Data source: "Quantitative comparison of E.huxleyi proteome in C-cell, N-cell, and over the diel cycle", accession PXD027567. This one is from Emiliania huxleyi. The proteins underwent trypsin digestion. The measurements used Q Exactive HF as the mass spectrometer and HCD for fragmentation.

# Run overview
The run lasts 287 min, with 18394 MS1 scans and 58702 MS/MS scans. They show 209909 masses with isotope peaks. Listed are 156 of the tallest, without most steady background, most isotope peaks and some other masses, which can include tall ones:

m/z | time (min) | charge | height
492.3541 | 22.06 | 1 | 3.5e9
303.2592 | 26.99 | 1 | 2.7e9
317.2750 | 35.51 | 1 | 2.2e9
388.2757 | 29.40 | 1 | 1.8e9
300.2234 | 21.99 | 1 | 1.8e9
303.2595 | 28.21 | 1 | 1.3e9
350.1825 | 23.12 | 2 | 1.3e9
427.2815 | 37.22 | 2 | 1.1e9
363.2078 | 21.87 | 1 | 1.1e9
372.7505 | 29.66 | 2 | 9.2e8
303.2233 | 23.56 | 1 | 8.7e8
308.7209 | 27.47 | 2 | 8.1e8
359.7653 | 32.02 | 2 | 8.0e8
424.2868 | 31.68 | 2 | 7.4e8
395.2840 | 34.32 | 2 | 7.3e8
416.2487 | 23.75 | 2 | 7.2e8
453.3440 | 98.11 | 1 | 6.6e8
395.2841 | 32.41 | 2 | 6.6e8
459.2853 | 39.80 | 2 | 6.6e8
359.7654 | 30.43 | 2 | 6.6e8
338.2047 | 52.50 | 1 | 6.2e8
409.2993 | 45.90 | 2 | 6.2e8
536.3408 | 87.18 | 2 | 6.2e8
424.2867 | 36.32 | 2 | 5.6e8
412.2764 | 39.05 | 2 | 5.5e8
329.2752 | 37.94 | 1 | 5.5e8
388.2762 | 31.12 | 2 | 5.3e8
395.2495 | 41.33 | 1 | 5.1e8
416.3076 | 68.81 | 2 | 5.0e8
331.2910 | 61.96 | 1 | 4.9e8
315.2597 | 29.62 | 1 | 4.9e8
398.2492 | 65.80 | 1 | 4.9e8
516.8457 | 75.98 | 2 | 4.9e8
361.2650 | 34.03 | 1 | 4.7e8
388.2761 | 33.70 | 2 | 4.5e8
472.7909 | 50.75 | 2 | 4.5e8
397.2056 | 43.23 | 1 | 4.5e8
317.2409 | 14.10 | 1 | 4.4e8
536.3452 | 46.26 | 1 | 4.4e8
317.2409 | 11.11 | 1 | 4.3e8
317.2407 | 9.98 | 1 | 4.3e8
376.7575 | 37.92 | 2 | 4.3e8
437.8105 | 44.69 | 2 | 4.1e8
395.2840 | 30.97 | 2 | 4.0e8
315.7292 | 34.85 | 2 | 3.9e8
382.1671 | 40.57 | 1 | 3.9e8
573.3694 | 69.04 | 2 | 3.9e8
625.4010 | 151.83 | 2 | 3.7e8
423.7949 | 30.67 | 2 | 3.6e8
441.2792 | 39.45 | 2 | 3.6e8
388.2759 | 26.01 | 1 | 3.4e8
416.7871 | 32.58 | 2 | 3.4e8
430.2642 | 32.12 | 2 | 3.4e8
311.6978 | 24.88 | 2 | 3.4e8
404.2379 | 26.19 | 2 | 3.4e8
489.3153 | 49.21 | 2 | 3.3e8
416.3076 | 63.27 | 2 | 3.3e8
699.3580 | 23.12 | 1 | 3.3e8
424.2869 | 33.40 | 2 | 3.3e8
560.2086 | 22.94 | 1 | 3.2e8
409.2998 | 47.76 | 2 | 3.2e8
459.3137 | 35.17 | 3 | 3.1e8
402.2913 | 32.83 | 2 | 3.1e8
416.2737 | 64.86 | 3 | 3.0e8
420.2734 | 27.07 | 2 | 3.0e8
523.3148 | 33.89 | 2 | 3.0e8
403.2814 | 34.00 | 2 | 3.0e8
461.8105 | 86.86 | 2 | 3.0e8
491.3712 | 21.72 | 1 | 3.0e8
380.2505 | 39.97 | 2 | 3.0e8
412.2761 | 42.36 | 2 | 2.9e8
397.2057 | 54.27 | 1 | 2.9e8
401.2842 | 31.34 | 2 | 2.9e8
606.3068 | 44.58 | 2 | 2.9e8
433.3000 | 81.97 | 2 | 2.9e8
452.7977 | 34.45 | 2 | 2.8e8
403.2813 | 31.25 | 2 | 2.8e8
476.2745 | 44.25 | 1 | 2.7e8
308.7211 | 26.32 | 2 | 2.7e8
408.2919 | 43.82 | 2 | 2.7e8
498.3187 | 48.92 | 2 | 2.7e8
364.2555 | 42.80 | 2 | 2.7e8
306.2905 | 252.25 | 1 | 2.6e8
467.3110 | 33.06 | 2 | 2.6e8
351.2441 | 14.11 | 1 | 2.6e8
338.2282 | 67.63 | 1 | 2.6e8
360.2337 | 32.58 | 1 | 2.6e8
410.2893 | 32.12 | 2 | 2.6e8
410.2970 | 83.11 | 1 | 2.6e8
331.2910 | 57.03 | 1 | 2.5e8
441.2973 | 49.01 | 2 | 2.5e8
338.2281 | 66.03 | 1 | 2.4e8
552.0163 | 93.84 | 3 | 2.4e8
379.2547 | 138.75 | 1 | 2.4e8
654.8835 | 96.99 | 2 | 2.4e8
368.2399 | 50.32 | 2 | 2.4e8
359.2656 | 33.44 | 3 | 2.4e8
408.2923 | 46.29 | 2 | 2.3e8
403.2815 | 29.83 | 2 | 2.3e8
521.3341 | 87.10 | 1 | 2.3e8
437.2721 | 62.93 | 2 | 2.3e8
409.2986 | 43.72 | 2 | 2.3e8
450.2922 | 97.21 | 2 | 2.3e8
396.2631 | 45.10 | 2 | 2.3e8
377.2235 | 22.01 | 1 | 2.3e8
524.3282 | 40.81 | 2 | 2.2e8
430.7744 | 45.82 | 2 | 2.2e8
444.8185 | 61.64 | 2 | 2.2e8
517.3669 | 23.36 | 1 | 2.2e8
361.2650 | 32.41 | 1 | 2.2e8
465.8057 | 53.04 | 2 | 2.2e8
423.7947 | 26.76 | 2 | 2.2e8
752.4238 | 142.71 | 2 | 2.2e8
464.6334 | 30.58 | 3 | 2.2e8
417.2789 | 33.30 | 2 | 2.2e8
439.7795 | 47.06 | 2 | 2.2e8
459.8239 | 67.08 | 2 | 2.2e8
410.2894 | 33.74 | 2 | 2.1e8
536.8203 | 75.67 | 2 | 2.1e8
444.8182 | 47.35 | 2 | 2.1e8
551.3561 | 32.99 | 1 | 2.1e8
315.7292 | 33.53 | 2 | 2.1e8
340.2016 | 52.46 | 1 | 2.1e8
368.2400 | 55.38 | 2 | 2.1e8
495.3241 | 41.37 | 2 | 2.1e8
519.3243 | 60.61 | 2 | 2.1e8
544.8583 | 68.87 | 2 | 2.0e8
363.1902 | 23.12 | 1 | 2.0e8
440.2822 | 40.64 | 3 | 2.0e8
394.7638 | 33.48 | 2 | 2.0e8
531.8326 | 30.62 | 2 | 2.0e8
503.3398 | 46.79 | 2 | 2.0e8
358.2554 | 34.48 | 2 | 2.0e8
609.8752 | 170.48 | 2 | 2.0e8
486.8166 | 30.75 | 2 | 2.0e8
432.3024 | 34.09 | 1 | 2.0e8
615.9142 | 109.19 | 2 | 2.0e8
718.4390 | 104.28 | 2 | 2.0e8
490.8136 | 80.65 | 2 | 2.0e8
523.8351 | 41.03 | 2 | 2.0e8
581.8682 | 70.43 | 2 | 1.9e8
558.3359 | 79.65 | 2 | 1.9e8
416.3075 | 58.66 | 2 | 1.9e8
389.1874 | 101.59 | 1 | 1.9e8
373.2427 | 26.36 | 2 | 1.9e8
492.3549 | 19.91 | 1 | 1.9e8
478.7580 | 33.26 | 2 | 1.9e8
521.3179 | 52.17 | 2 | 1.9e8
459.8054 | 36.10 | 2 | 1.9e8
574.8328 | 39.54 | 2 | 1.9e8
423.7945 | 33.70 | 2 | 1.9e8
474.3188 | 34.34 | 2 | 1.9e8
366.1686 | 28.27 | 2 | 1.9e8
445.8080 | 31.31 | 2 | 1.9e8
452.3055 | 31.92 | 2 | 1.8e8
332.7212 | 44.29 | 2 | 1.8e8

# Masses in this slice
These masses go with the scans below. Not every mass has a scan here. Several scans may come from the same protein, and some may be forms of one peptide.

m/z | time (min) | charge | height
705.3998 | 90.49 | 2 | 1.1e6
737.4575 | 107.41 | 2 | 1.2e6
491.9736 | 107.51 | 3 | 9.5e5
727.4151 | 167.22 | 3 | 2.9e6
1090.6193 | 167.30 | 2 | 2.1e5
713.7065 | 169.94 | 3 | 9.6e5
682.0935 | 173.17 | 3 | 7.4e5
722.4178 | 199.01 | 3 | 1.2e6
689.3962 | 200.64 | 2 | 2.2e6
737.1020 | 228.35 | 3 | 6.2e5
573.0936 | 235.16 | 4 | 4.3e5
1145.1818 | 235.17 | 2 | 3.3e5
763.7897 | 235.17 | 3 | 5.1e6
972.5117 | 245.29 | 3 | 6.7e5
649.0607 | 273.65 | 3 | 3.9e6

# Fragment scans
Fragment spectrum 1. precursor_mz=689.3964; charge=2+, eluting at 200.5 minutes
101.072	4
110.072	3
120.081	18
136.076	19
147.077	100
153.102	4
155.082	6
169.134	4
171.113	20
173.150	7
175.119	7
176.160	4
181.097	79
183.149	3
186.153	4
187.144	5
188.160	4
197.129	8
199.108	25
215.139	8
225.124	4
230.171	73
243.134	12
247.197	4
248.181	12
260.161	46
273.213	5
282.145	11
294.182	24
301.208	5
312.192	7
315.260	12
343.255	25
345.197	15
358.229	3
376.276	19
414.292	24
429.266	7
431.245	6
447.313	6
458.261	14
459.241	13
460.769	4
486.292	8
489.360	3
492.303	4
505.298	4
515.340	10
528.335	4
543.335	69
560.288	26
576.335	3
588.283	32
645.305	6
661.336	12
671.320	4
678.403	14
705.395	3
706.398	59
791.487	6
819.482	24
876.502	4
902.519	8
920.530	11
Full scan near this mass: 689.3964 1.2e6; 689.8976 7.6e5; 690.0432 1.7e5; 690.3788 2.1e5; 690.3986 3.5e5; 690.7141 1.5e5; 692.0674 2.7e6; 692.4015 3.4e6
Likeliest peptide: (tmt)-LAEYLTPTLQ, probability 0.99
From: Gfo/Idh/MocA-like oxidoreductase N-terminal domain-containing protein (EHUX00137_LOCUS18983, A0A7S3SDQ7)
Ion assignments: {"147.077": "y1+ +Q", "260.161": "y2+ +L", "458.261": "y4+ +PT", "343.255": "b1+ +(tmt)-L", "414.292": "b2+ +A", "543.335": "b3+ +E", "706.398": "b4+ +Y", "819.482": "b5+ +L", "920.530": "b6+ +T", "243.134": "y2-NH3+", "902.519": "b6-H2O+", "315.260": "a1+", "515.340": "a3+", "678.403": "a4+", "791.487": "a5+", "171.113": "int. TP-CO", "181.097": "int. TP-H2O", "187.144": "int. LT-CO", "197.129": "int. LT-H2O", "199.108": "int. TP", "215.139": "int. LT", "294.182": "int. LTP-H2O", "312.192": "int. LTP", "101.072": "Q immonium", "136.076": "Y immonium", "230.171": "whole tag"}

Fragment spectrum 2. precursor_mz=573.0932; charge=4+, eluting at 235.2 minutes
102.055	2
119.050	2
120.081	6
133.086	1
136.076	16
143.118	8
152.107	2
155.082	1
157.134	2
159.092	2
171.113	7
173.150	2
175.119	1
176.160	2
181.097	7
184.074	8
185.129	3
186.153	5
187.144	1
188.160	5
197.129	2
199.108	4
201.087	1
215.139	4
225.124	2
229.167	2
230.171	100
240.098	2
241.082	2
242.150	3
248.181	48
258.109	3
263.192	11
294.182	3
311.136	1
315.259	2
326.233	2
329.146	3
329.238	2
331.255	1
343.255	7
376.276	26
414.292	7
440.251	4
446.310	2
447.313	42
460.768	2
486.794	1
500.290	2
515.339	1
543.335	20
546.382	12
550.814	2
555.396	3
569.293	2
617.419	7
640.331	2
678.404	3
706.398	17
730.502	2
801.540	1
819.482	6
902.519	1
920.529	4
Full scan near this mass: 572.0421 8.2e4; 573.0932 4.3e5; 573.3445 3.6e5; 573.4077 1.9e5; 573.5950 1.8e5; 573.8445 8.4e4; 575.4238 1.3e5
Compared with scan 1, this peptide measures about 911.57 Da heavier. Recurring here: scan 1's b1+, b2+, b3+, b4+, b5+ and b6+.
Likeliest peptide: (tmt)-LAEYLTPTLQEALAVAK(tmt), probability 0.99
From: Gfo/Idh/MocA-like oxidoreductase N-terminal domain-containing protein (EHUX00137_LOCUS18983, A0A7S3SDQ7)
Ion assignments: {"376.276": "y1+ +K(tmt)", "447.313": "y2+ +A", "546.382": "y3+ +V", "617.419": "y4+ +A", "730.502": "y5+ +L", "801.540": "y6+ +A", "343.255": "b1+ +(tmt)-L", "414.292": "b2+ +A", "543.335": "b3+ +E", "706.398": "b4+ +Y", "819.482": "b5+ +L", "920.529": "b6+ +T", "902.519": "b6-H2O+", "315.259": "a1+", "515.339": "a3+", "678.404": "a4+", "242.150": "int. AVA", "311.136": "int. QEA-H2O", "329.146": "int. QEA", "440.251": "int. PTLQ", "569.293": "int. PTLQE", "640.331": "int. PTLQEA", "102.055": "E immonium", "136.076": "Y immonium", "230.171": "whole tag"}

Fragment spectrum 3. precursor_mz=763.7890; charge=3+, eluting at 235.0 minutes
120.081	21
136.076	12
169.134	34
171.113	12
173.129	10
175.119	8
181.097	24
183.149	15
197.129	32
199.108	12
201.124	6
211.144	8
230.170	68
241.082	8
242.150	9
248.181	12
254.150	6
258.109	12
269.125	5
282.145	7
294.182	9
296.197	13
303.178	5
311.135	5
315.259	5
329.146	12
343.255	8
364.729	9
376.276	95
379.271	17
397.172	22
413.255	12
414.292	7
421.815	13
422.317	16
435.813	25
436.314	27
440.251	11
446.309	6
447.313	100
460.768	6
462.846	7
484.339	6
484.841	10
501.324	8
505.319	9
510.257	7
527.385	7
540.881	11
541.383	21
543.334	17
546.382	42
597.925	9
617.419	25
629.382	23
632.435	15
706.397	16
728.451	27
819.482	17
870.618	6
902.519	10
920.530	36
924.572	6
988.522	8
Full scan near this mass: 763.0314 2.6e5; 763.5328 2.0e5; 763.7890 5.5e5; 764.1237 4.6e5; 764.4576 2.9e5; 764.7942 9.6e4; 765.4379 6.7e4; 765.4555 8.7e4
Same neutral mass as scan 2, at another charge and at about the same time. Recurring here: scan 2's b3+, b4+, b5+, b6+, y1+, y2+, y3+ and y4+.
Likeliest peptide: (tmt)-LAEYLTPTLQEALAVAK(tmt), probability 0.99
From: Gfo/Idh/MocA-like oxidoreductase N-terminal domain-containing protein (EHUX00137_LOCUS18983, A0A7S3SDQ7)
Ion assignments: {"376.276": "y1+ +K(tmt)", "447.313": "y2+ +A", "546.382": "y3+ +V", "617.419": "y4+ +A", "343.255": "b1+ +(tmt)-L", "414.292": "b2+ +A", "543.334": "b3+ +E", "706.397": "b4+ +Y", "819.482": "b5+ +L", "920.530": "b6+ +T", "902.519": "b6-H2O+", "315.259": "a1+", "242.150": "int. AVA", "311.135": "int. QEA-H2O", "329.146": "int. QEA", "440.251": "int. PTLQ", "136.076": "Y immonium", "230.170": "whole tag"}

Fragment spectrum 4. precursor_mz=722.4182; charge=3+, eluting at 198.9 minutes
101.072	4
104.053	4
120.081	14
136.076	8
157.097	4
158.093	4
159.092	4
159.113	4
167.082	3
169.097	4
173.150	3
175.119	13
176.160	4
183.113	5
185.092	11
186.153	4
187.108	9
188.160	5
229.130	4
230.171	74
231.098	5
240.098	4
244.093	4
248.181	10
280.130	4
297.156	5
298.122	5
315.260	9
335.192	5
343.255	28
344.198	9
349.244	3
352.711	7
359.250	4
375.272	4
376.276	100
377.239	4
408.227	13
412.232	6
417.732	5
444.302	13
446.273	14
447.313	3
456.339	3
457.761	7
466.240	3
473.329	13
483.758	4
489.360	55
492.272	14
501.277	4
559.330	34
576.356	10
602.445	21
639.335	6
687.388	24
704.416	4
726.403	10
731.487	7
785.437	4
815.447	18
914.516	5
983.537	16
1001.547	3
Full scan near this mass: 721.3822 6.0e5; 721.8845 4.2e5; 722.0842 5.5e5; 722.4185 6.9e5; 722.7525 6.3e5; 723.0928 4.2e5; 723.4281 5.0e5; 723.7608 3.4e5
Likeliest peptide: (tmt)-ITDQQVSVMTTELIK(tmt) via the M+1 peak, probability 0.99
From: Uncharacterized protein (EHUX00137_LOCUS43269, A0A7S3X2F5)
Ion assignments: {"376.276": "y1+ +K(tmt)", "489.360": "y2+ +I", "602.445": "y3+ +L", "731.487": "y4+ +E", "343.255": "b1+ +(tmt)-I", "444.302": "b2+ +T", "559.330": "b3+ +D", "687.388": "b4+ +Q", "815.447": "b5+ +Q", "914.516": "b6+ +V", "1001.547": "b7+ +S", "359.250": "y1-NH3+", "983.537": "b7-H2O+", "315.260": "a1+", "159.113": "int. VS-CO", "169.097": "int. VS-H2O", "187.108": "int. VS", "231.098": "int. TE", "244.093": "int. DQ", "101.072": "Q immonium", "104.053": "M immonium", "230.171": "whole tag"}

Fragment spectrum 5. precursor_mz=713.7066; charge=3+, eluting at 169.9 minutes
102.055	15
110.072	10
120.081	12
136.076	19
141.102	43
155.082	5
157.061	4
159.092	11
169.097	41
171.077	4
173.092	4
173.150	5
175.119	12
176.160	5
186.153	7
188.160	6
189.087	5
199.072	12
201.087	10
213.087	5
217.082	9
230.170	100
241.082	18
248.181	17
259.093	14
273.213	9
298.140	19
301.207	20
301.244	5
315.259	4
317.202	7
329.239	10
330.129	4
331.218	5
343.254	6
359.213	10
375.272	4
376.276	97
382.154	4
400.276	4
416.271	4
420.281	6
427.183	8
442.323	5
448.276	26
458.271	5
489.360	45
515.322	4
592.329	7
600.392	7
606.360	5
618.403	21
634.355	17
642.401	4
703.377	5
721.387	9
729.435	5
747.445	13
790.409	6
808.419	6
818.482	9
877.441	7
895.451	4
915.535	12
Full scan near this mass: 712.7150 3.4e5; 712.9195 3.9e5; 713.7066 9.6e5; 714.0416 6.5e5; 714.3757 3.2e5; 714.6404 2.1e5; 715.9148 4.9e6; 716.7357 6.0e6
Likeliest peptide: (tmt)-AFWSSSEEAPAEELK(tmt), probability 0.99
From: Uncharacterized protein (EMIHUDRAFT_471402, R1FW54)
Ion assignments: {"376.276": "y1+ +K(tmt)", "489.360": "y2+ +L", "618.403": "y3+ +E", "747.445": "y4+ +E", "818.482": "y5+ +A", "915.535": "y6+ +P", "458.271": "y6++", "301.207": "b1+ +(tmt)-A", "448.276": "b2+ +F", "634.355": "b3+ +W", "721.387": "b4+ +S", "808.419": "b5+ +S", "895.451": "b6+ +S", "600.392": "y3-H2O+", "729.435": "y4-H2O+", "703.377": "b4-H2O+", "790.409": "b5-H2O+", "877.441": "b6-H2O+", "273.213": "a1+", "420.281": "a2+", "606.360": "a3+", "141.102": "int. AP-CO", "169.097": "int. AP", "173.092": "int. EA-CO", "189.087": "int. SE-CO", "199.072": "int. SE-H2O", "201.087": "int. EA", "217.082": "int. SE", "241.082": "int. EE-H2O", "259.093": "int. EE", "298.140": "int. EAP", "330.129": "int. EEA", "427.183": "int. EEAP", "102.055": "E immonium", "120.081": "F immonium", "159.092": "W immonium", "230.170": "whole tag"}

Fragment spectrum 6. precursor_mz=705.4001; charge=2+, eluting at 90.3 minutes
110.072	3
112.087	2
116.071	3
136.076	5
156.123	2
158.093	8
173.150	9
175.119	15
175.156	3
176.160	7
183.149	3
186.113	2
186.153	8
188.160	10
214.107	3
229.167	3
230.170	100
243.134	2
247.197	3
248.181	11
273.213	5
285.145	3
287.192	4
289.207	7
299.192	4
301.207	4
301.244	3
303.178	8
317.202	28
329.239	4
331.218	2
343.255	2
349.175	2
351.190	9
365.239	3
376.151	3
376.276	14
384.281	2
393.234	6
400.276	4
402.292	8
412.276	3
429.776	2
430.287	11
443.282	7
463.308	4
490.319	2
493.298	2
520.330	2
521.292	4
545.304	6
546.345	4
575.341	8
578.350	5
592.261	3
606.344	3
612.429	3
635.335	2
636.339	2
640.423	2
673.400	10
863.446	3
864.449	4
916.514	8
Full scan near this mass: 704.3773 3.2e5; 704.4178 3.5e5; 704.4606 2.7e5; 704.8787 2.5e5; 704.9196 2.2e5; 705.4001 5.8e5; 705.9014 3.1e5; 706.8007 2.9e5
Likeliest peptide: no reliable match

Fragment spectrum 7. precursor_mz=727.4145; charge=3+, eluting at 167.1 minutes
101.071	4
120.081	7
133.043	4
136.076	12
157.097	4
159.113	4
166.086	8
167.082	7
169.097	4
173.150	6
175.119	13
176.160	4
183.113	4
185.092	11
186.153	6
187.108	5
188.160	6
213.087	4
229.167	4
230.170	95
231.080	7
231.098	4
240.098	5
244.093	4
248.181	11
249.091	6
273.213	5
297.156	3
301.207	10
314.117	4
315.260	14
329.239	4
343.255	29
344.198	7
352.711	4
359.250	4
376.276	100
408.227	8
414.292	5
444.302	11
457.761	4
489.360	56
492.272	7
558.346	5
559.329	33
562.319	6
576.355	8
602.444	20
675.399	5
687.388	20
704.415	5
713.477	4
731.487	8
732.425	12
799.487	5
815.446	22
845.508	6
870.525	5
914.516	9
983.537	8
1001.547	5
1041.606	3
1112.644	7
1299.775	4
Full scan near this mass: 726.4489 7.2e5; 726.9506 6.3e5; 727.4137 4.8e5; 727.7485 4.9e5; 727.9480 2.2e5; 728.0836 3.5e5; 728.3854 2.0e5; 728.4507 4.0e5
Likeliest peptide: (tmt)-ITDQQVSVM(ox)TTELIK(tmt), probability 0.99
From: Uncharacterized protein (EHUX00137_LOCUS43269, A0A7S3X2F5)
Ion assignments: {"376.276": "y1+ +K(tmt)", "489.360": "y2+ +I", "602.444": "y3+ +L", "731.487": "y4+ +E", "343.255": "b1+ +(tmt)-I", "444.302": "b2+ +T", "559.329": "b3+ +D", "687.388": "b4+ +Q", "815.446": "b5+ +Q", "914.516": "b6+ +V", "1001.547": "b7+ +S", "359.250": "y1-NH3+", "713.477": "y4-H2O+", "983.537": "b7-H2O+", "315.260": "a1+", "159.113": "int. VS-CO", "169.097": "int. VS-H2O", "187.108": "int. VS", "213.087": "int. TE-H2O", "231.080": "int. M(ox)T-H2O", "231.098": "int. TE", "244.093": "int. DQ", "249.091": "int. M(ox)T", "101.071": "Q immonium", "230.170": "whole tag"}

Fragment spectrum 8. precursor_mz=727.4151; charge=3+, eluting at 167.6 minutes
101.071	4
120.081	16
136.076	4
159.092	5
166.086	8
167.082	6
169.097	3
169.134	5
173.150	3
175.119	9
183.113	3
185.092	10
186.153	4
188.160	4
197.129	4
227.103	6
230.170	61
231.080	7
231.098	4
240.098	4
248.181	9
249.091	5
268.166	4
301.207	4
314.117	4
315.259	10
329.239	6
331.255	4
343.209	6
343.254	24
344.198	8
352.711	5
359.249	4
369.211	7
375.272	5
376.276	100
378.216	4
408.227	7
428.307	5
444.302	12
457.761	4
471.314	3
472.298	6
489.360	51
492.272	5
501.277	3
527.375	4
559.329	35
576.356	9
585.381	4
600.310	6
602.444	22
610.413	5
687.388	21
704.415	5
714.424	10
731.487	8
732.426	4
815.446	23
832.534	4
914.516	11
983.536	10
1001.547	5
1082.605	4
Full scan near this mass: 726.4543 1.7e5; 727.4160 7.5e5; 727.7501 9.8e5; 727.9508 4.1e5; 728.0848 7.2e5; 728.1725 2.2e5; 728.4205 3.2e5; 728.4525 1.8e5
The same precursor as scan 7. The peaks in common include scan 7's b4+, b5+, b6+, b7+, y1+, y2+, y3+ and y4+.
Likeliest peptide: (tmt)-ITDQQVSVM(ox)TTELIK(tmt), probability 0.99
From: Uncharacterized protein (EHUX00137_LOCUS43269, A0A7S3X2F5)
Ion assignments: {"376.276": "y1+ +K(tmt)", "489.360": "y2+ +I", "602.444": "y3+ +L", "731.487": "y4+ +E", "832.534": "y5+ +T", "343.254": "b1+ +(tmt)-I", "444.302": "b2+ +T", "559.329": "b3+ +D", "687.388": "b4+ +Q", "815.446": "b5+ +Q", "914.516": "b6+ +V", "1001.547": "b7+ +S", "359.249": "y1-NH3+", "983.536": "b7-H2O+", "1082.605": "b8-H2O+", "315.259": "a1+", "231.080": "int. M(ox)T-H2O", "231.098": "int. TE", "249.091": "int. M(ox)T", "101.071": "Q immonium", "230.170": "whole tag"}

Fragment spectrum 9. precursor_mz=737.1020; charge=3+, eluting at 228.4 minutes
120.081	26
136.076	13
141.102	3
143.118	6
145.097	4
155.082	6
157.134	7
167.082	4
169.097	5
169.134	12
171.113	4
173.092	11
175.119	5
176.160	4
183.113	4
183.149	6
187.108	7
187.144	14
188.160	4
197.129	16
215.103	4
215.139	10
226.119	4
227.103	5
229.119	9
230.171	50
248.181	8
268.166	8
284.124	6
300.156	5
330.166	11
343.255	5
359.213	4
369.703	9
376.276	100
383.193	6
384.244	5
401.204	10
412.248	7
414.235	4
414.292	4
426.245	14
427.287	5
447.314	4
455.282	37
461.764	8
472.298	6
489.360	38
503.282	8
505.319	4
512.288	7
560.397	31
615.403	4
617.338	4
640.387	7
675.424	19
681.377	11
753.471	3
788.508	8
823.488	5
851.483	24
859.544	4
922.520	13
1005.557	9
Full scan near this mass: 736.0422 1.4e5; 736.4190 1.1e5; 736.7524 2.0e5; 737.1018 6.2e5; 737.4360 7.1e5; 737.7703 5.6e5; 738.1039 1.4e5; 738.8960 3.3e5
Likeliest peptide: (tmt)-PGAPEGIATLDVAIDALK(tmt), probability 0.99
From: Gfo/Idh/MocA-like oxidoreductase N-terminal domain-containing protein (EHUX00137_LOCUS18983, A0A7S3SDQ7)
Ion assignments: {"376.276": "y1+ +K(tmt)", "489.360": "y2+ +L", "560.397": "y3+ +A", "675.424": "y4+ +D", "788.508": "y5+ +I", "859.544": "y6+ +A", "384.244": "b2+ +(tmt)-PG", "455.282": "b3+ +A", "681.377": "b5+ +PE", "851.483": "b7+ +GI", "922.520": "b8+ +A", "1005.557": "b9-H2O+", "427.287": "a3+", "823.488": "a7+", "141.102": "int. AP-CO", "143.118": "int. GI-CO", "145.097": "int. AT-CO", "155.082": "int. AT-H2O", "169.097": "int. AP", "171.113": "int. GI", "173.092": "int. AT", "187.108": "int. DV-CO", "187.144": "int. TL-CO", "197.129": "int. TL-H2O", "215.103": "int. DV", "215.139": "int. TL", "226.119": "int. GAP", "227.103": "int. PE", "229.119": "int. LD", "284.124": "int. PEG", "300.156": "int. EGI", "330.166": "int. TLD", "401.204": "int. ATLD", "230.171": "whole tag"}

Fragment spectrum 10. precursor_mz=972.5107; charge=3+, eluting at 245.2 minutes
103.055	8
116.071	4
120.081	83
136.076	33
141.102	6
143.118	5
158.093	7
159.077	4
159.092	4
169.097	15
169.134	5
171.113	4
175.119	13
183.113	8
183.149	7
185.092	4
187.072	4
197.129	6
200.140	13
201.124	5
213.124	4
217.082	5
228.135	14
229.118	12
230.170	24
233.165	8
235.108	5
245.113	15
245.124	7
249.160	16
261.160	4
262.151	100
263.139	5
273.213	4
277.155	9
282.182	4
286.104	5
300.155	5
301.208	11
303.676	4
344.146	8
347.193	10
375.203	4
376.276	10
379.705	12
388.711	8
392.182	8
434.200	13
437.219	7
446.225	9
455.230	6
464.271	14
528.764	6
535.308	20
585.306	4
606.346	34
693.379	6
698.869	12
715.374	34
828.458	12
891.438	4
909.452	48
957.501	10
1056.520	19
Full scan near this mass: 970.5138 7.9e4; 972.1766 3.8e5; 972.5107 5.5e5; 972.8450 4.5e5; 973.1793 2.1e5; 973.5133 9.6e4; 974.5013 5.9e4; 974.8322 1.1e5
Likeliest peptide: (tmt)-AYAASTDFLNLYLDAVELPAIGDSR via the M+1 peak, probability 0.99
From: Uncharacterized protein (EMIHUDRAFT_471402, R1FW54)
Ion assignments: {"175.119": "y1+ +R", "262.151": "y2+ +S", "434.200": "y4+ +GD", "715.374": "y7+ +PAI", "828.458": "y8+ +L", "957.501": "y9+ +E", "301.208": "b1+ +(tmt)-A", "464.271": "b2+ +Y", "535.308": "b3+ +A", "606.346": "b4+ +A", "693.379": "b5+ +S", "909.452": "b7+ +TD", "1056.520": "b8+ +F", "158.093": "y1-NH3+", "245.124": "y2-NH3+", "891.438": "b7-H2O+", "273.213": "a1+", "141.102": "int. PA-CO", "143.118": "int. AV-CO", "159.077": "int. AS", "169.097": "int. PA", "171.113": "int. AV", "187.072": "int. DA", "200.140": "int. LN-CO", "201.124": "int. LD-CO", "217.082": "int. TD", "228.135": "int. LN", "229.118": "int. LD", "233.165": "int. FL-CO", "235.108": "int. YA", "249.160": "int. LY-CO", "261.160": "int. FL", "277.155": "int. LY", "282.182": "int. LPA", "300.155": "int. LDA", "375.203": "int. FLN", "392.182": "int. YLD", "120.081": "F immonium", "136.076": "Y immonium", "230.170": "whole tag"}

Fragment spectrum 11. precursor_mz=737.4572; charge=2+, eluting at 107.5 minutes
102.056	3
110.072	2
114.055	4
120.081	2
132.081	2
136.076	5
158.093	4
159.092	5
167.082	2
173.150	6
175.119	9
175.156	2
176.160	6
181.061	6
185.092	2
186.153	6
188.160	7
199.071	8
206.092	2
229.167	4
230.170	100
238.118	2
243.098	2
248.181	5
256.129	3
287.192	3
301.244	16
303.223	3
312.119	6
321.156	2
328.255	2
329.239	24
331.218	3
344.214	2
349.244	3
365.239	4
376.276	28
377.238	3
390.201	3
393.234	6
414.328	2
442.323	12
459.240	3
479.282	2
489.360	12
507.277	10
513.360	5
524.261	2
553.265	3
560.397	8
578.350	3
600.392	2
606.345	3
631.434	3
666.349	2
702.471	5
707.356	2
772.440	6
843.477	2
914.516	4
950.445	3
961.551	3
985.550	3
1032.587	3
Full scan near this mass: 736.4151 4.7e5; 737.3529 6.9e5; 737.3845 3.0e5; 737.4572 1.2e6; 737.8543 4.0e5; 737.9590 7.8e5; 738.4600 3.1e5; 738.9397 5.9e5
Likeliest peptide: (tmt)-VIASGDAAAIK(tmt), probability 0.99
From: Uncharacterized protein (EMIHUDRAFT_471402, R1FW54)
Ion assignments: {"376.276": "y1+ +K(tmt)", "489.360": "y2+ +I", "560.397": "y3+ +A", "631.434": "y4+ +A", "702.471": "y5+ +A", "961.551": "y8+ +SGD", "1032.587": "y9+ +A", "329.239": "b1+ +(tmt)-V", "442.323": "b2+ +I", "513.360": "b3+ +A", "600.392": "b4+ +S", "772.440": "b6+ +GD", "843.477": "b7+ +A", "914.516": "b8+ +A", "985.550": "b9+ +A", "301.244": "a1+", "414.328": "a2+", "230.170": "whole tag"}

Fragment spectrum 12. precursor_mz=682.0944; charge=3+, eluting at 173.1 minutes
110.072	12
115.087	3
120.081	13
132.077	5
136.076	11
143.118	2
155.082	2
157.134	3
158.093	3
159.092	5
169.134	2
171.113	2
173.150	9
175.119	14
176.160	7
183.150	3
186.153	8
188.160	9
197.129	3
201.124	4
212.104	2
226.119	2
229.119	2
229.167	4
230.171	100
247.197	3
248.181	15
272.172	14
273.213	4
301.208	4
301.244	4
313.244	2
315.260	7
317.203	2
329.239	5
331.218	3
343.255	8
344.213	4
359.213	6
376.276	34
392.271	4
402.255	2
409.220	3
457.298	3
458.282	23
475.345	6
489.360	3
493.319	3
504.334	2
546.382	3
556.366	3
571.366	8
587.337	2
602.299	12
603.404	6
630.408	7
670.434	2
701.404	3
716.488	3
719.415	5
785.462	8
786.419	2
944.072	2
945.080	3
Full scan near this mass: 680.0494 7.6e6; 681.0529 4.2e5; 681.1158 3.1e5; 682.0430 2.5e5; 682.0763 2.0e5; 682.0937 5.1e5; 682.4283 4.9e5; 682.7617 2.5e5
Likeliest peptide: (tmt)-LDLVDK(tmt)GELGAVK(tmt), probability 0.99
From: CobW/HypB/UreG nucleotide-binding domain-containing protein (EHUX00137_LOCUS23515, A0A7S3SMN2)
Ion assignments: {"376.276": "y1+ +K(tmt)", "475.345": "y2+ +V", "546.382": "y3+ +A", "603.404": "y4+ +G", "716.488": "y5+ +L", "630.408": "y8++ +K(tmt)GE", "343.255": "b1+ +(tmt)-L", "458.282": "b2+ +D", "571.366": "b3+ +L", "670.434": "b4+ +V", "785.462": "b5+ +D", "315.260": "a1+", "230.171": "whole tag"}

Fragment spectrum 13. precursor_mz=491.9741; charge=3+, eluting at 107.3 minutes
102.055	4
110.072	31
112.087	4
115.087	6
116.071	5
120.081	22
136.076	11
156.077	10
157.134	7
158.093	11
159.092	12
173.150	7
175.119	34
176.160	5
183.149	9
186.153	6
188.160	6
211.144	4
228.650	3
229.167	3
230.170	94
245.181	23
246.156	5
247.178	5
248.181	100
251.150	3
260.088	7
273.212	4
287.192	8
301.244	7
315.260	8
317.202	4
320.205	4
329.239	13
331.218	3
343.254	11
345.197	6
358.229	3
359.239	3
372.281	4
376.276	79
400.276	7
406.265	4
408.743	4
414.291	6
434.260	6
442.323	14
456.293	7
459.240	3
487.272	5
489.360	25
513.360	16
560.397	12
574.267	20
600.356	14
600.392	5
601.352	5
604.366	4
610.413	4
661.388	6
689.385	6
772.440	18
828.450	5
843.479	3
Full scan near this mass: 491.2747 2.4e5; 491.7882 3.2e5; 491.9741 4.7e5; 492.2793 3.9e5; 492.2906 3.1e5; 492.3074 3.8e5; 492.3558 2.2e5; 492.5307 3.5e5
The same neutral mass as scan 11, at another charge and at about the same time. The peaks in common include that scan's b2+, b3+, b4+, b6+, b7+, y1+, y2+ and y3+.
Likeliest peptide: (tmt)-VIASGDAAAIK(tmt), probability 0.99
From: Uncharacterized protein (EMIHUDRAFT_471402, R1FW54)
Ion assignments: {"376.276": "y1+ +K(tmt)", "489.360": "y2+ +I", "245.181": "y2++", "560.397": "y3+ +A", "329.239": "b1+ +(tmt)-V", "442.323": "b2+ +I", "513.360": "b3+ +A", "600.392": "b4+ +S", "772.440": "b6+ +GD", "843.479": "b7+ +A", "301.244": "a1+", "260.088": "int. SGD", "230.170": "whole tag"}

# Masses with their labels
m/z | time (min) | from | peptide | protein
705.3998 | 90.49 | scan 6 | unassigned | -
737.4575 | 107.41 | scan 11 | (tmt)-VIASGDAAAIK(tmt) | Uncharacterized protein (R1FW54)
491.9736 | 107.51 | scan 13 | (tmt)-VIASGDAAAIK(tmt) | Uncharacterized protein (R1FW54)
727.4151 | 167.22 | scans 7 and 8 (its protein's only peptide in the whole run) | (tmt)-ITDQQVSVM(ox)TTELIK(tmt) | Uncharacterized protein (A0A7S3X2F5) (rests on one peptide)
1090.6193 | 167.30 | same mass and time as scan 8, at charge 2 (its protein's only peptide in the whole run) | (tmt)-ITDQQVSVM(ox)TTELIK(tmt) | Uncharacterized protein (A0A7S3X2F5) (rests on one peptide)
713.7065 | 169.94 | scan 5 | (tmt)-AFWSSSEEAPAEELK(tmt) | Uncharacterized protein (R1FW54)
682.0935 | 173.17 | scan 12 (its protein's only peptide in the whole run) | (tmt)-LDLVDK(tmt)GELGAVK(tmt) | CobW/HypB/UreG nucleotide-binding domain-containing protein (A0A7S3SMN2) (rests on one peptide)
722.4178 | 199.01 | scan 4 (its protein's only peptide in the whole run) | (tmt)-ITDQQVSVMTTELIK(tmt) via the M+1 peak | Uncharacterized protein (A0A7S3X2F5) (rests on one peptide)
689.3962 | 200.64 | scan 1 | (tmt)-LAEYLTPTLQ | Gfo/Idh/MocA-like oxidoreductase N-terminal domain-containing protein (A0A7S3SDQ7)
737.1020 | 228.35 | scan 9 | (tmt)-PGAPEGIATLDVAIDALK(tmt) | Gfo/Idh/MocA-like oxidoreductase N-terminal domain-containing protein (A0A7S3SDQ7)
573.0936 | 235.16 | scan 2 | (tmt)-LAEYLTPTLQEALAVAK(tmt) | Gfo/Idh/MocA-like oxidoreductase N-terminal domain-containing protein (A0A7S3SDQ7)
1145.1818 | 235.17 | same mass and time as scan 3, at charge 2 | (tmt)-LAEYLTPTLQEALAVAK(tmt) | Gfo/Idh/MocA-like oxidoreductase N-terminal domain-containing protein (A0A7S3SDQ7)
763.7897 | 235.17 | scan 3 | (tmt)-LAEYLTPTLQEALAVAK(tmt) | Gfo/Idh/MocA-like oxidoreductase N-terminal domain-containing protein (A0A7S3SDQ7)
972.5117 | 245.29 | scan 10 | (tmt)-AYAASTDFLNLYLDAVELPAIGDSR via the M+1 peak | Uncharacterized protein (R1FW54)
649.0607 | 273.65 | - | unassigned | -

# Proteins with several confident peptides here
- Scans 1, 2, 3 and 9: 3 peptides of Gfo/Idh/MocA-like oxidoreductase N-terminal domain-containing protein (EHUX00137_LOCUS18983, A0A7S3SDQ7). These scans cover residues 386-420 of its 420 residues.
- Scans 5, 10, 11 and 13: 3 peptides of Uncharacterized protein (EMIHUDRAFT_471402, R1FW54). These scans cover residues 112-122, 127-141 and 193-217 of its 234 residues.